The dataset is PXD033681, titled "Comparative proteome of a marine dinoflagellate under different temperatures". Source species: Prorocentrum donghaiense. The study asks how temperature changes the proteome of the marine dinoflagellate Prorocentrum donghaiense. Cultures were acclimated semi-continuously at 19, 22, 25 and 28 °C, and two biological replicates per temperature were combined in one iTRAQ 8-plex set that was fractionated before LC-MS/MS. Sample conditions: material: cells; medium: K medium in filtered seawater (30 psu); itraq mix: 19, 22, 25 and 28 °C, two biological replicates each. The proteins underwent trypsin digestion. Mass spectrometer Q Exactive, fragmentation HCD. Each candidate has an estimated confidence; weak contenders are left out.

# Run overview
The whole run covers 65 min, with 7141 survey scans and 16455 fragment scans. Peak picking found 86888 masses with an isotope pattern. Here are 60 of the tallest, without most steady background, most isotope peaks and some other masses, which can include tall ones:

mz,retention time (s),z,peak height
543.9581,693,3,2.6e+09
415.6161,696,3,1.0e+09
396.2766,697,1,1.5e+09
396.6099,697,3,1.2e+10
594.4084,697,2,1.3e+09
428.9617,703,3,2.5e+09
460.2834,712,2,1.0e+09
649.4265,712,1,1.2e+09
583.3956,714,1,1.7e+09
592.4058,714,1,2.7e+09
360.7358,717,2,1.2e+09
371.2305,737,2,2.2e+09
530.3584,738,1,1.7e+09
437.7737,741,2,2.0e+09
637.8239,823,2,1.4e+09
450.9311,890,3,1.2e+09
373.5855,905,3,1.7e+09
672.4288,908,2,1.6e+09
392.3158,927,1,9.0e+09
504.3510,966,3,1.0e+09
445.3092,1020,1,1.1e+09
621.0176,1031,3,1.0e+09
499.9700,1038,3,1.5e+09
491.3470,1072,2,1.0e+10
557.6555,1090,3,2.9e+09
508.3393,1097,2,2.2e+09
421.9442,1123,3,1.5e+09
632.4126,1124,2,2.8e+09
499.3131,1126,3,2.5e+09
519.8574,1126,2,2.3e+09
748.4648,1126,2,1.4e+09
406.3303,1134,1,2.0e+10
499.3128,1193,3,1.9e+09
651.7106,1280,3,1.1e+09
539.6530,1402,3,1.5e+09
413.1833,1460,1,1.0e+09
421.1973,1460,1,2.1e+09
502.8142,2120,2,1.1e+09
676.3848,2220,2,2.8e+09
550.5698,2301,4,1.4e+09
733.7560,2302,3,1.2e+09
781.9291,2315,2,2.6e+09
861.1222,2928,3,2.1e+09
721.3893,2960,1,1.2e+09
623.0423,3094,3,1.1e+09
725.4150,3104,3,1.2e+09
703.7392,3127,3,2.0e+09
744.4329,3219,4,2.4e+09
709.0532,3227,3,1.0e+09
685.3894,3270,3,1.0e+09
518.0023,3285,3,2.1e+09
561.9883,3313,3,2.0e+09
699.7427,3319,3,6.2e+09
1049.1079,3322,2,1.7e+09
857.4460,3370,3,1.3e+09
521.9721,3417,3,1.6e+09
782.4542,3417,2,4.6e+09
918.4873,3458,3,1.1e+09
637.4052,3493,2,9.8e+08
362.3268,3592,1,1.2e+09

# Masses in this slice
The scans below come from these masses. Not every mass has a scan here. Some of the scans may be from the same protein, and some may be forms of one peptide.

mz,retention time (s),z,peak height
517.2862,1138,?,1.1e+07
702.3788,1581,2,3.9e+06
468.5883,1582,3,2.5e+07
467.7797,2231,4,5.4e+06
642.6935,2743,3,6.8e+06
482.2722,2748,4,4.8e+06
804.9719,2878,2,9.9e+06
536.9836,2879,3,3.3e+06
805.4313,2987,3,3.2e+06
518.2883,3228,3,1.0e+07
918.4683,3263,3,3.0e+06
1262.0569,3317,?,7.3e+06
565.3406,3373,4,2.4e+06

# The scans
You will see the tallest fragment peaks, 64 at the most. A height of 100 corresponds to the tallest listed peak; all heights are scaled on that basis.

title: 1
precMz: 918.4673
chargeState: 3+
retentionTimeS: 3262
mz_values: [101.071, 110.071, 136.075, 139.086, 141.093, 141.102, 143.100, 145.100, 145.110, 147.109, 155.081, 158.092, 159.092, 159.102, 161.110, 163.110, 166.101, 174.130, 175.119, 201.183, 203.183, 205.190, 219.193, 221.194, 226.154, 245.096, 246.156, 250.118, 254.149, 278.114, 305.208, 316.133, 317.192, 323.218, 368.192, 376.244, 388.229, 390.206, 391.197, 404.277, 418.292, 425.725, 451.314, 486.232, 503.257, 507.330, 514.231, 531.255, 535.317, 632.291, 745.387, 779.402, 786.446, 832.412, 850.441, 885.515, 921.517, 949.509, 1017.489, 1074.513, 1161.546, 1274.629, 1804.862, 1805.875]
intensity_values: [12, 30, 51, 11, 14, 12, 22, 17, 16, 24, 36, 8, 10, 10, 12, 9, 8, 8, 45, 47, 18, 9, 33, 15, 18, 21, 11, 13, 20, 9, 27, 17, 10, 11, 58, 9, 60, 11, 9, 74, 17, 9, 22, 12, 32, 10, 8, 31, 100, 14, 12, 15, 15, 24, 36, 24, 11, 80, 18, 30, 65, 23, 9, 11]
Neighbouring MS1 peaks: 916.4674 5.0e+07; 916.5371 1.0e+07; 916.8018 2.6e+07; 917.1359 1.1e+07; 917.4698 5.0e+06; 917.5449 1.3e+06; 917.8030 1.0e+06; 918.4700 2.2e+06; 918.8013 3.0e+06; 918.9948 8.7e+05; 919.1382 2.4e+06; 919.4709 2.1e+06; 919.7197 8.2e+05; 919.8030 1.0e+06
Peak assignments: {"Q immonium": 101.071, "Y immonium": 136.075, "int PG": 155.081, "y1-NH3": 158.092, "y3++": 159.102, "y1": 175.119, "int PM[Oxidation]": 245.096, "y2": 246.156, "int NY-CO": 250.118, "int VPG": 254.149, "int NY": 278.114, "int PM[Oxidation]A": 316.133, "y3": 317.192, "int PGVN": 368.192, "y4": 388.229, "int NYL": 391.197, "b1": 404.277, "y5-NH3": 486.232, "y5": 503.257, "a2": 507.330, "int PGVNY": 531.255, "b2": 535.317, "y6": 632.291, "y7": 745.387, "b4": 779.402, "b5-CH4SO": 786.446, "y8": 832.412, "b5": 850.441, "b6-CH4SO": 885.515, "a6": 921.517, "b6": 949.509, "y10": 1017.489, "y11": 1074.513, "y12": 1161.546, "y13": 1274.629, "y18": 1804.862, "y18 iso1": 1805.875}
Peptide: [iTRAQ8plex]-VMPM[Oxidation]AVPGVNYLSGGQSLEDAAAR
Reliability: 98%
Source protein: fructose-bisphosphate aldolase (PCOR1329_LOCUS46870, A0ABN9UAY1, Prorocentrum cordatum)

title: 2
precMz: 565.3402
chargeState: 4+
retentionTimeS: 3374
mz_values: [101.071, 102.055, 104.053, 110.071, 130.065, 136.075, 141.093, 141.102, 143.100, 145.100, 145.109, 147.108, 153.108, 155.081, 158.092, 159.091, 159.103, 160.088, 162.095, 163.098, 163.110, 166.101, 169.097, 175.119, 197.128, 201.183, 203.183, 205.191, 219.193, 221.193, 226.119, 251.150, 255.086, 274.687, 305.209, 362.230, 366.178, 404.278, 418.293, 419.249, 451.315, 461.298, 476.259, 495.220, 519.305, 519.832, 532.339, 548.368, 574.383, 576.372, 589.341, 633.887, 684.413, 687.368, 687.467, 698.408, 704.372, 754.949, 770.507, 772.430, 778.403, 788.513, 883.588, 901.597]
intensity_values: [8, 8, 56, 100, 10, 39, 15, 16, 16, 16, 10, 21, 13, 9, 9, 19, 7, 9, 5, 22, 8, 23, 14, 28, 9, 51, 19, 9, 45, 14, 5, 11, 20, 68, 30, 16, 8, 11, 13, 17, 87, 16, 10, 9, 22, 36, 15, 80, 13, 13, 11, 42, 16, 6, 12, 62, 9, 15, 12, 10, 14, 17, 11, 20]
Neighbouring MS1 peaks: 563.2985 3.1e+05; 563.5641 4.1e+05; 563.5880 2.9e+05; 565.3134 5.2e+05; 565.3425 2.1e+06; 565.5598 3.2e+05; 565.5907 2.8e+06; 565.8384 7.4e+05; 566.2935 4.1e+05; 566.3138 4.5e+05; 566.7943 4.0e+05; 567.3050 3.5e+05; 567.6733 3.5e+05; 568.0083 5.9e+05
Peak assignments: {"E immonium": 102.055, "M immonium": 104.053, "H immonium": 110.071, "int IH": 251.150, "y2++": 274.687, "intact tag": 305.209, "b1": 362.230, "int HLD": 366.178, "y1": 451.315, "b2": 461.298, "int HLDE": 495.220, "b7++": 519.832, "y2": 548.368, "b3": 574.383, "b8++": 576.372, "b9++": 633.887, "b4": 687.467, "b10++": 698.408, "b11++": 754.949, "b5-H2O": 770.507, "b5": 788.513, "b6-H2O": 883.588, "b6": 901.597}
Peptide: [iTRAQ8plex]-GVLITIHLDELAMPK[iTRAQ8plex]
Reliability: 99%
Source protein: Uncharacterized protein (PCOR1329_LOCUS15437, A0ABN9QVX7, Prorocentrum cordatum)

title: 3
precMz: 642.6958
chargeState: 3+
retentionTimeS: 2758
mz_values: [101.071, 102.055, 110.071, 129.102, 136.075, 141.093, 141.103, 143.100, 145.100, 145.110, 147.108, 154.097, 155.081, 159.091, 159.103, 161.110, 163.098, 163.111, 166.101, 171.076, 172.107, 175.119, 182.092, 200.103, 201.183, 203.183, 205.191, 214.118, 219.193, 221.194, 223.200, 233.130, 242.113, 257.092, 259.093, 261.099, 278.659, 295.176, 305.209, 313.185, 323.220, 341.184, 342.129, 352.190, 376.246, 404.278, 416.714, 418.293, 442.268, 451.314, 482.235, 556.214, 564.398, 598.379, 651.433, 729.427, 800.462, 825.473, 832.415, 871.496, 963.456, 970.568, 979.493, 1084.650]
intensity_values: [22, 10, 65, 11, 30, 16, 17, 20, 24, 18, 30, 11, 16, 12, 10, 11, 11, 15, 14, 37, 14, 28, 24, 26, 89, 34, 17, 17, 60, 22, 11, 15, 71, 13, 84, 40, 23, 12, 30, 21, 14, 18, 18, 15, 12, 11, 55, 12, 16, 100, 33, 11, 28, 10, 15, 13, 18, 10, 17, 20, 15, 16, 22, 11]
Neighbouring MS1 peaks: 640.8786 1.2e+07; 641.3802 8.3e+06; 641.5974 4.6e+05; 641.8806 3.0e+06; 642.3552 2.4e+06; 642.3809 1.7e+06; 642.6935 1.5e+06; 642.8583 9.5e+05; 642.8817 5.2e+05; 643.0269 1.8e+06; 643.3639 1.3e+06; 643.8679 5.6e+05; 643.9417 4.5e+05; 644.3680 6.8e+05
Peak assignments: {"Q immonium": 101.071, "E immonium": 102.055, "H immonium": 110.071, "b2++": 278.659, "intact tag": 305.209, "int LAQ": 313.185, "b3++": 352.190, "b4++": 416.714, "b1": 442.268, "y1": 451.314, "b5++": 482.235, "y2": 564.398, "y3": 651.433, "b4": 832.415, "b5": 963.456}
Peptide: [iTRAQ8plex]-HNFEMLAQSLK[iTRAQ8plex]
Reliability: 99%
Source protein: Uncharacterized protein (PCOR1329_LOCUS79457, A0ABN9XT76, Prorocentrum cordatum)

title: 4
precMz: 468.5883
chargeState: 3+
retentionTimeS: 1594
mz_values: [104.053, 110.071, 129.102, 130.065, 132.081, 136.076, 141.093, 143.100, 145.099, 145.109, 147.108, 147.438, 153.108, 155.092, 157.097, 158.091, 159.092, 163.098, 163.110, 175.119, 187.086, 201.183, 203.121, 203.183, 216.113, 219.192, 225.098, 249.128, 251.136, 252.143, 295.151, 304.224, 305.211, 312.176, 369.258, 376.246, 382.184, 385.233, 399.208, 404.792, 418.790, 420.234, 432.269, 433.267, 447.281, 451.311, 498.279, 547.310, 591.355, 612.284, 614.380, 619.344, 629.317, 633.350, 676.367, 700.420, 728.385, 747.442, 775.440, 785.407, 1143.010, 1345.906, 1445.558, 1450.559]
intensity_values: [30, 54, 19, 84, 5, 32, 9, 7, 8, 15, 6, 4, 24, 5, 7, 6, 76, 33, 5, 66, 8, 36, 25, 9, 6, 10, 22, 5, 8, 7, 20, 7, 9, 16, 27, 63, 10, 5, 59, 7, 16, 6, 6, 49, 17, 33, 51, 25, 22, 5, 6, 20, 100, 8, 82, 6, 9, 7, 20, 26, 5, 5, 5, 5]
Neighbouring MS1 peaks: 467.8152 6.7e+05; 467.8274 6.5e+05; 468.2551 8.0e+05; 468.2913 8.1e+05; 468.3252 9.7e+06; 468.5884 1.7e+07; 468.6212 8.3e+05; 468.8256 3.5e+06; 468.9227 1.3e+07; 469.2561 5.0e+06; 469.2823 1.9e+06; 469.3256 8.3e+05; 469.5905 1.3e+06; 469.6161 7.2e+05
Peak assignments: {"M immonium": 104.053, "H immonium": 110.071, "int GV-CO": 129.102, "int GV": 157.097, "y1-NH3": 158.091, "W immonium": 159.092, "y1": 175.119, "int SH": 225.098, "y2-NH3": 295.151, "intact tag": 305.211, "y2": 312.176, "b1": 376.246, "y3-NH3": 382.184, "y3": 399.208, "b2": 433.267, "y4": 498.279, "a3": 591.355, "y5-NH3": 612.284, "b3": 619.344, "y5": 629.317, "b4": 676.367, "y6": 728.385, "a5": 747.442, "b5": 775.440, "y7": 785.407}
Peptide: [iTRAQ8plex]-AGWGVMVSHR
Reliability: 99%
Source protein: Glucose-6-phosphate isomerase (PCOR1329_LOCUS10284, A0ABN9QAP9, Prorocentrum cordatum)

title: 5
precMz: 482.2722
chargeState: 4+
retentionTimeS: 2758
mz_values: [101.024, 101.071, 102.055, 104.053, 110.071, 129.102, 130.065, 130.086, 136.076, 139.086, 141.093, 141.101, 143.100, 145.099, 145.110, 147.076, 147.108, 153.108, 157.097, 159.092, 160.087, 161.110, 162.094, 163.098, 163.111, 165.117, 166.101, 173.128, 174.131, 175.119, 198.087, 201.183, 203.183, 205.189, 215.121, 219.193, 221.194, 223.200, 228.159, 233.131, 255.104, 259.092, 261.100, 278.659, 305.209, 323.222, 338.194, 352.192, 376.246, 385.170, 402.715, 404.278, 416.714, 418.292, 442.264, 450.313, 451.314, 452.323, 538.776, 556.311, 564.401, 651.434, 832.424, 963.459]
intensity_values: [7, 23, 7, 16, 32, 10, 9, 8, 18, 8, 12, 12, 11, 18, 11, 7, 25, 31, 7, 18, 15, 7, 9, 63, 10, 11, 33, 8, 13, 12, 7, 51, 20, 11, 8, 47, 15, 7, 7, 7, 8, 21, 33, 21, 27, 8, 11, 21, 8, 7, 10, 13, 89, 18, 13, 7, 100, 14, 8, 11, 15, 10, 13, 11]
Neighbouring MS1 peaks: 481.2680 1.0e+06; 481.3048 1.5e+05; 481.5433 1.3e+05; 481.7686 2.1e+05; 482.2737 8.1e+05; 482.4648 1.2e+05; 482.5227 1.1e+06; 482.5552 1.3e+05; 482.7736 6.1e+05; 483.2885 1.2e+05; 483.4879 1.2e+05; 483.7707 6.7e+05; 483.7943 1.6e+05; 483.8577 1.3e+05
The same neutral mass as scan 3, at another charge and at about the same time. Recurring here: that scan's b2++, b3++, b4, b4++, b5, y1, y2 and y3.
Peak assignments: {"Q immonium": 101.071, "E immonium": 102.055, "M immonium": 104.053, "H immonium": 110.071, "b2++": 278.659, "intact tag": 305.209, "b3++": 352.192, "b4++": 416.714, "b1": 442.264, "y1": 451.314, "b6++": 538.776, "b2": 556.311, "y2": 564.401, "y3": 651.434, "b4": 832.424, "b5": 963.459}
Peptide: [iTRAQ8plex]-HNFEMLAQSLK[iTRAQ8plex]
Reliability: 99%
Source protein: Uncharacterized protein (PCOR1329_LOCUS79457, A0ABN9XT76, Prorocentrum cordatum)

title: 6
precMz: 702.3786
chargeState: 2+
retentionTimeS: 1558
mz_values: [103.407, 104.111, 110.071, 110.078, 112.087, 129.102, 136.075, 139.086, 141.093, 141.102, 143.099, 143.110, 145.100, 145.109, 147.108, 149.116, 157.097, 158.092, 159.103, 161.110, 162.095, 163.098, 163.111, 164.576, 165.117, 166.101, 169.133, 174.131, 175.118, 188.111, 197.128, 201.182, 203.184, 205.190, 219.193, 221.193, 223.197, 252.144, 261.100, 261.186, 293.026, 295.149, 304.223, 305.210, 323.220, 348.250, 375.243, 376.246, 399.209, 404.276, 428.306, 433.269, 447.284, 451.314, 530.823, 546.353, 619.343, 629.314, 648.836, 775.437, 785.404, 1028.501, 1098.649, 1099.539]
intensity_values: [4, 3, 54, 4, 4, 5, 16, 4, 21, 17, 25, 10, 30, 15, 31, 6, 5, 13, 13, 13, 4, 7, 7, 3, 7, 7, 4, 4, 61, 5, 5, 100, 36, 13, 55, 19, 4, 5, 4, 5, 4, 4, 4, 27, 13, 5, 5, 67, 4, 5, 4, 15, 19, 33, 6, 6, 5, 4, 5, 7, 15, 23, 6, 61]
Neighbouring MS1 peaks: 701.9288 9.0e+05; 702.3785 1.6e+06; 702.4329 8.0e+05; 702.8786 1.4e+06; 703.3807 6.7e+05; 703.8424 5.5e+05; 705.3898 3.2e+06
Same neutral mass as scan 4, in a different charge state. The peaks in common include scan 4's b1, b2, b3, b5, y1, y3, y5 and y7.
Peak assignments: {"H immonium": 110.071, "R-NH3 immonium": 112.087, "y1-NH3": 158.092, "y1": 175.118, "y2-NH3": 295.149, "intact tag": 305.210, "a1": 348.250, "b1": 376.246, "y3": 399.209, "b2": 433.269, "b3": 619.343, "y5": 629.314, "b5": 775.437, "y7": 785.404, "y9": 1028.501}
Peptide: [iTRAQ8plex]-AGWGVMVSHR
Reliability: 95%
Source protein: Glucose-6-phosphate isomerase (PCOR1329_LOCUS10284, A0ABN9QAP9, Prorocentrum cordatum)

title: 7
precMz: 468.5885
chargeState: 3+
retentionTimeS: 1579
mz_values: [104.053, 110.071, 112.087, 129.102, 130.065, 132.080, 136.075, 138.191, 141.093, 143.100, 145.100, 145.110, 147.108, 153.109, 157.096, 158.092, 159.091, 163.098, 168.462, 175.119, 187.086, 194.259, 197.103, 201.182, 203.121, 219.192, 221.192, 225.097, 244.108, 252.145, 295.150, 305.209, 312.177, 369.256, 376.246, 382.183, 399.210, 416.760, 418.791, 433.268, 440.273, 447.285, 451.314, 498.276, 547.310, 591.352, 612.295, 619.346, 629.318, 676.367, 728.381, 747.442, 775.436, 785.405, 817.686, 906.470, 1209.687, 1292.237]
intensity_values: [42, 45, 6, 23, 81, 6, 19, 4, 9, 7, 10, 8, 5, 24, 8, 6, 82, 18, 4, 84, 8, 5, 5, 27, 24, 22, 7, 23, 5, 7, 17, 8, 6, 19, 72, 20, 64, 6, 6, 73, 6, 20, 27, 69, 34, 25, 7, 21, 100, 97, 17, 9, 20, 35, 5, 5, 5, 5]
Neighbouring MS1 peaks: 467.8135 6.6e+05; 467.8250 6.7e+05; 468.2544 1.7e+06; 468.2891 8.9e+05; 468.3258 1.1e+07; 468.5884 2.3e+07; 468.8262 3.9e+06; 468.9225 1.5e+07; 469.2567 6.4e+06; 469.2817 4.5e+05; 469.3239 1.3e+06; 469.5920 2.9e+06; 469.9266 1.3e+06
Same precursor as scan 4 and at about the same time. The peaks in common include scan 4's b5, y1, y2, y3, y4, y5, y6 and y7.
Peak assignments: {"M immonium": 104.053, "H immonium": 110.071, "R-NH3 immonium": 112.087, "int GV-CO": 129.102, "int GV": 157.096, "y1-NH3": 158.092, "W immonium": 159.091, "y1": 175.119, "int SH-CO": 197.103, "int SH": 225.097, "int GW": 244.108, "y2-NH3": 295.150, "intact tag": 305.209, "y2": 312.177, "b1": 376.246, "y3-NH3": 382.183, "y3": 399.210, "b2": 433.268, "y4": 498.276, "a3": 591.352, "y5-NH3": 612.295, "b3": 619.346, "y5": 629.318, "b4": 676.367, "y6": 728.381, "a5": 747.442, "b5": 775.436, "y7": 785.405, "b6": 906.470}
Peptide: [iTRAQ8plex]-AGWGVMVSHR
Reliability: 99%
Source protein: Glucose-6-phosphate isomerase (PCOR1329_LOCUS10284, A0ABN9QAP9, Prorocentrum cordatum)

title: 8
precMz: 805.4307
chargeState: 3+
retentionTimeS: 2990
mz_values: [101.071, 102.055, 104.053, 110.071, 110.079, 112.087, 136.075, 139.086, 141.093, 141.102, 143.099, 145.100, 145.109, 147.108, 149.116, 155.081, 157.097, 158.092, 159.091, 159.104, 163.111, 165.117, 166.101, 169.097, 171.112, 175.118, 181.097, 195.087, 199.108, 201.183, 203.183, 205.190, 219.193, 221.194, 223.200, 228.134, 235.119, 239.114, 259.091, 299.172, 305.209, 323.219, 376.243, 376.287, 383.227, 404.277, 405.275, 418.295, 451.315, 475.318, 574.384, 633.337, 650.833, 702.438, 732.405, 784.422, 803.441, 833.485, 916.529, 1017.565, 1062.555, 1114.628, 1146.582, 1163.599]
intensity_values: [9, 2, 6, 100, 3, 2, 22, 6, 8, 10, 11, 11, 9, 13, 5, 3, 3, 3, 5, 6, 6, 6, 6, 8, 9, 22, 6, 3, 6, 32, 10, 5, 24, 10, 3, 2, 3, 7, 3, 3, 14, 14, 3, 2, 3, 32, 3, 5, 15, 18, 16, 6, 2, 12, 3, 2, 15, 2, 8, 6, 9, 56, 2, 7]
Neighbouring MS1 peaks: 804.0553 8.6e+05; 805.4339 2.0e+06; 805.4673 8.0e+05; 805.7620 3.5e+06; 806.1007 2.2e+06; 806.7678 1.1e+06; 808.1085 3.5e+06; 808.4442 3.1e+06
Peak assignments: {"Q immonium": 101.071, "E immonium": 102.055, "M immonium": 104.053, "H immonium": 110.071, "R-NH3 immonium": 112.087, "y1-NH3": 158.092, "int AV": 171.112, "y1": 175.118, "int PT-H2O": 181.097, "int PT": 199.108, "int VQ": 228.134, "int HP": 235.119, "int TH": 239.114, "int AVQ": 299.172, "intact tag": 305.209, "a1": 376.287, "int PTIA": 383.227, "b1": 404.277, "b2": 475.318, "b3": 574.384, "y5": 633.337, "b9++": 650.833, "b4": 702.438, "y6": 732.405, "y7": 803.441, "b5": 833.485, "y8": 916.529, "y9": 1017.565, "b7": 1062.555, "y10": 1114.628, "b8-NH3": 1146.582, "b8": 1163.599}
Peptide: [iTRAQ8plex]-VAVQMNDTHPTIAVVEVMR
Reliability: 99%
Source protein: Alpha-1,4 glucan phosphorylase (PCOR1329_LOCUS20764, A0ABN9RHF7, Prorocentrum cordatum)

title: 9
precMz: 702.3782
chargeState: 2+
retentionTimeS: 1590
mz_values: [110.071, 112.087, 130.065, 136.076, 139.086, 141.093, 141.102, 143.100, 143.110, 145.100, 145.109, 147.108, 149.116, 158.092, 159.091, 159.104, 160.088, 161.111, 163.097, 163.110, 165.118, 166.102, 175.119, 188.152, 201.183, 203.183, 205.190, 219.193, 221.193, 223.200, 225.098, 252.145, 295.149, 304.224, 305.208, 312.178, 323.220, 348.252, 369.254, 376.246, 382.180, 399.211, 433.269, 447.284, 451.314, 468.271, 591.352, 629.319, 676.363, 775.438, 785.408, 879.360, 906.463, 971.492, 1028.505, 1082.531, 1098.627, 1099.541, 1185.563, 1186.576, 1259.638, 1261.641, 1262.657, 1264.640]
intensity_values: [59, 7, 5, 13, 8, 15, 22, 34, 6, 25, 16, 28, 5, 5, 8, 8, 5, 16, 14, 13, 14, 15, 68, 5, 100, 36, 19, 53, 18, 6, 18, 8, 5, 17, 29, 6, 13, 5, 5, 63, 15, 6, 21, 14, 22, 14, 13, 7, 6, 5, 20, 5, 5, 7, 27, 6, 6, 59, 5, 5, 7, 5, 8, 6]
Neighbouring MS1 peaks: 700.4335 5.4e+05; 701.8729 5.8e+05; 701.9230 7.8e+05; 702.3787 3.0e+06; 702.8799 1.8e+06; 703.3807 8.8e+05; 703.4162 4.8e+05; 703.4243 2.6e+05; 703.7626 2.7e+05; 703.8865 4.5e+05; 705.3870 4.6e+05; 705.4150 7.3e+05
Same precursor as scan 6. The peaks in common include that scan's b1, b2, b5, y1, y3, y5, y7 and y9.
Peak assignments: {"H immonium": 110.071, "R-NH3 immonium": 112.087, "y1-NH3": 158.092, "W immonium": 159.091, "y1": 175.119, "y2-NH3": 295.149, "y2": 312.178, "a1": 348.252, "b1": 376.246, "y3-NH3": 382.180, "y3": 399.211, "b2": 433.269, "a3": 591.352, "y5": 629.319, "b4": 676.363, "b5": 775.438, "y7": 785.408, "b6": 906.463, "y8": 971.492, "y9": 1028.505}
Peptide: [iTRAQ8plex]-AGWGVMVSHR
Reliability: 99%
Source protein: Glucose-6-phosphate isomerase (PCOR1329_LOCUS10284, A0ABN9QAP9, Prorocentrum cordatum)

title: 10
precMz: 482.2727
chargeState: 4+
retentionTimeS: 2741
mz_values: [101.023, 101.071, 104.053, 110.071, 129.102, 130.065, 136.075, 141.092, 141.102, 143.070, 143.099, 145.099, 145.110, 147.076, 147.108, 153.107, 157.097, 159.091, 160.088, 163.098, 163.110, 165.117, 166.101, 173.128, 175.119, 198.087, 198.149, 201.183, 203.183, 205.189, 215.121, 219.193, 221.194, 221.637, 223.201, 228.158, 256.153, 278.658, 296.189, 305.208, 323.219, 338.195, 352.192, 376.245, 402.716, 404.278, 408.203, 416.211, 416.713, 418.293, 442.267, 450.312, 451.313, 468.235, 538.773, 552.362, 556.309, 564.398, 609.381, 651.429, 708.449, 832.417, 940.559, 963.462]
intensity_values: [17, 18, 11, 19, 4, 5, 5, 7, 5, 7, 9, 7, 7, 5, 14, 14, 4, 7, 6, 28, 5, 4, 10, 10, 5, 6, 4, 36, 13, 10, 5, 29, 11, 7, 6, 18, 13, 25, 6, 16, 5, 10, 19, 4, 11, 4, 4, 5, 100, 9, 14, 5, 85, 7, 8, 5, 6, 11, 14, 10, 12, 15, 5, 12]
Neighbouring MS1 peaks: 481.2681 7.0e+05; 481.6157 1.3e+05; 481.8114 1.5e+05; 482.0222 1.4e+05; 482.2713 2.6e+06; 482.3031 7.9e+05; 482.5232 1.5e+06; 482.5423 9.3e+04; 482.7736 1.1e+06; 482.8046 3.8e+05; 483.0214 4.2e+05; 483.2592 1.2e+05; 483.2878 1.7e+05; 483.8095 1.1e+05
Same precursor as scan 5 and at about the same time. Shared peaks include that scan's b3++, b4, b4++, b5, b6++, y1, y2 and y3.
Peak assignments: {"Q immonium": 101.071, "M immonium": 104.053, "H immonium": 110.071, "b1++": 221.637, "b2++": 278.658, "intact tag": 305.208, "b3++": 352.192, "b4-NH3++": 408.203, "b4++": 416.713, "b1": 442.267, "y1": 451.313, "b6++": 538.773, "b2": 556.309, "y2": 564.398, "y3": 651.429, "b4": 832.417, "b5": 963.462}
Peptide: [iTRAQ8plex]-HNFEMLAQSLK[iTRAQ8plex]
Reliability: 99%
Source protein: Uncharacterized protein (PCOR1329_LOCUS79457, A0ABN9XT76, Prorocentrum cordatum)

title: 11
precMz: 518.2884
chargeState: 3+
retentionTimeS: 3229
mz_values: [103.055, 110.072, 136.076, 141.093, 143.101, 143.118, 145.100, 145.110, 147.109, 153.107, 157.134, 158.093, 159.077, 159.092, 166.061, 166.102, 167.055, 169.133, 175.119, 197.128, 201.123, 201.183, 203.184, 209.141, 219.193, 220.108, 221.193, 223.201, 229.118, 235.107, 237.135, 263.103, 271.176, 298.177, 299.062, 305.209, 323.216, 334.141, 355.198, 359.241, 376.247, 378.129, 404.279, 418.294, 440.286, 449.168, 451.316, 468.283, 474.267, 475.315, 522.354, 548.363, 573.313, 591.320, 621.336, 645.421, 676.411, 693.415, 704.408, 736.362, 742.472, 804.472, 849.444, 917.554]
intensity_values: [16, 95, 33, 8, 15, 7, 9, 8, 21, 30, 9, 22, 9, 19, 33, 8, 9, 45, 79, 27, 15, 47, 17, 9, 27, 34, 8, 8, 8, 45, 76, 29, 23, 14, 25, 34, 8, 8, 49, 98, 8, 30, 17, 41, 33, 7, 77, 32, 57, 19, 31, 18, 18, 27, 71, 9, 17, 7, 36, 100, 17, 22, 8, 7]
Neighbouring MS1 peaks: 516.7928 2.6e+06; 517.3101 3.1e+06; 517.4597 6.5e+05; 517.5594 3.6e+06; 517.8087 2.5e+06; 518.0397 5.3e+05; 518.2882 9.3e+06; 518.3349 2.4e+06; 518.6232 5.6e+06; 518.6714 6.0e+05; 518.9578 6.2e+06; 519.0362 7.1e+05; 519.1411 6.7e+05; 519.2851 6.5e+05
Peak assignments: {"H immonium": 110.072, "y1-NH3": 158.093, "int TG": 159.077, "int PV-CO": 169.133, "y1": 175.119, "int PV": 197.128, "int VT": 201.123, "a2": 209.141, "int ID": 229.118, "int DF-CO": 235.107, "b2": 237.135, "int DF": 263.103, "y2-NH3": 271.176, "int PVT": 298.177, "int FDA": 334.141, "int PVTG": 355.198, "y3": 359.241, "int DFD": 378.129, "int DFDA": 449.168, "int PVTGL": 468.283, "y4": 474.267, "b6-H2O": 573.313, "b6": 591.320, "y5": 621.336, "a7": 676.411, "b7": 704.408, "y6": 736.362, "y7": 849.444}
Peptide: VHPVTGLIDFDALR
Reliability: 99%
Source protein: Serine hydroxymethyltransferase (PCOR1329_LOCUS19714, A0ABN9RD96, Prorocentrum cordatum)

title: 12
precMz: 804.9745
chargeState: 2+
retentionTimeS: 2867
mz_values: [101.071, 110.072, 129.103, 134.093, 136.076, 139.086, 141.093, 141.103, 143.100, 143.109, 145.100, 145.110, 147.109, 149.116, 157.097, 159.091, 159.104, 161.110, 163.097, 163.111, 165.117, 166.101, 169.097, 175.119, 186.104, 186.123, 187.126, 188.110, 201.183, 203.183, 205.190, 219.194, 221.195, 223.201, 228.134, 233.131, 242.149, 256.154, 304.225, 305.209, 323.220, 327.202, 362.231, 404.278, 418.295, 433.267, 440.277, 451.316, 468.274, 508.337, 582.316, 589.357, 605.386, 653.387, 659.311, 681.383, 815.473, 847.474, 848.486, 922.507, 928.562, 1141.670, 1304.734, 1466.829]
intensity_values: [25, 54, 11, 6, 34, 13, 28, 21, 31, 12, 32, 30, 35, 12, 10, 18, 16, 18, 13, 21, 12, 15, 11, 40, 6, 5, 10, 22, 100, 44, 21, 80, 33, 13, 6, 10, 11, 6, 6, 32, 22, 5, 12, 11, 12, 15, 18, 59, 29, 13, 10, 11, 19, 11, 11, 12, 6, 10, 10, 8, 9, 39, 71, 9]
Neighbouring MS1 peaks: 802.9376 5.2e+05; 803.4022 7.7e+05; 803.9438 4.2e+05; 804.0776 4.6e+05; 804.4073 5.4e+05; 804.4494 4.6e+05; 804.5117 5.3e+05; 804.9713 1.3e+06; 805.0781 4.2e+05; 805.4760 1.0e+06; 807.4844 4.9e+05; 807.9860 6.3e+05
Peak assignments: {"Q immonium": 101.071, "Y immonium": 136.076, "y1": 175.119, "intact tag": 305.209, "a1": 440.277, "b1": 468.274, "b3": 582.316, "a4": 653.387, "b4": 681.383, "y7": 815.473, "y8": 928.562, "y11": 1141.670}
Peptide: [iTRAQ8plex]-YGGVLQVVQVSR
Reliability: 90%
Source protein: Myosin motor domain-containing protein (PCOR1329_LOCUS52916, A0ABN9V189, Prorocentrum cordatum)

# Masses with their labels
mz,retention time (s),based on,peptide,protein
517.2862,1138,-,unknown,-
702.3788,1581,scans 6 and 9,[iTRAQ8plex]-AGWGVMVSHR,Glucose-6-phosphate isomerase (A0ABN9QAP9)
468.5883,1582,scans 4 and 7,[iTRAQ8plex]-AGWGVMVSHR,Glucose-6-phosphate isomerase (A0ABN9QAP9)
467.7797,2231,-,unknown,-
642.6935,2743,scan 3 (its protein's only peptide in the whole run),[iTRAQ8plex]-HNFEMLAQSLK[iTRAQ8plex],Uncharacterized protein (A0ABN9XT76) (rests on one peptide)
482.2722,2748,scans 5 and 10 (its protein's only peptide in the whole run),[iTRAQ8plex]-HNFEMLAQSLK[iTRAQ8plex],Uncharacterized protein (A0ABN9XT76) (rests on one peptide)
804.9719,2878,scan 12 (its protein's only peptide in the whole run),[iTRAQ8plex]-YGGVLQVVQVSR,Myosin motor domain-containing protein (A0ABN9V189) (rests on one peptide)
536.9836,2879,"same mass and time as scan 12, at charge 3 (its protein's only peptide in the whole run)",[iTRAQ8plex]-YGGVLQVVQVSR,Myosin motor domain-containing protein (A0ABN9V189) (rests on one peptide)
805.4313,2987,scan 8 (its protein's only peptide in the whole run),[iTRAQ8plex]-VAVQMNDTHPTIAVVEVMR,"Alpha-1,4 glucan phosphorylase (A0ABN9RHF7) (rests on one peptide)"
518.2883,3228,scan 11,VHPVTGLIDFDALR,Serine hydroxymethyltransferase (A0ABN9RD96)
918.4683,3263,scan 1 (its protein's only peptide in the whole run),[iTRAQ8plex]-VMPM[Oxidation]AVPGVNYLSGGQSLEDAAAR,fructose-bisphosphate aldolase (A0ABN9UAY1) (rests on one peptide)
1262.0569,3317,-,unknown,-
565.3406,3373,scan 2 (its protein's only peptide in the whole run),[iTRAQ8plex]-GVLITIHLDELAMPK[iTRAQ8plex],Uncharacterized protein (A0ABN9QVX7) (rests on one peptide)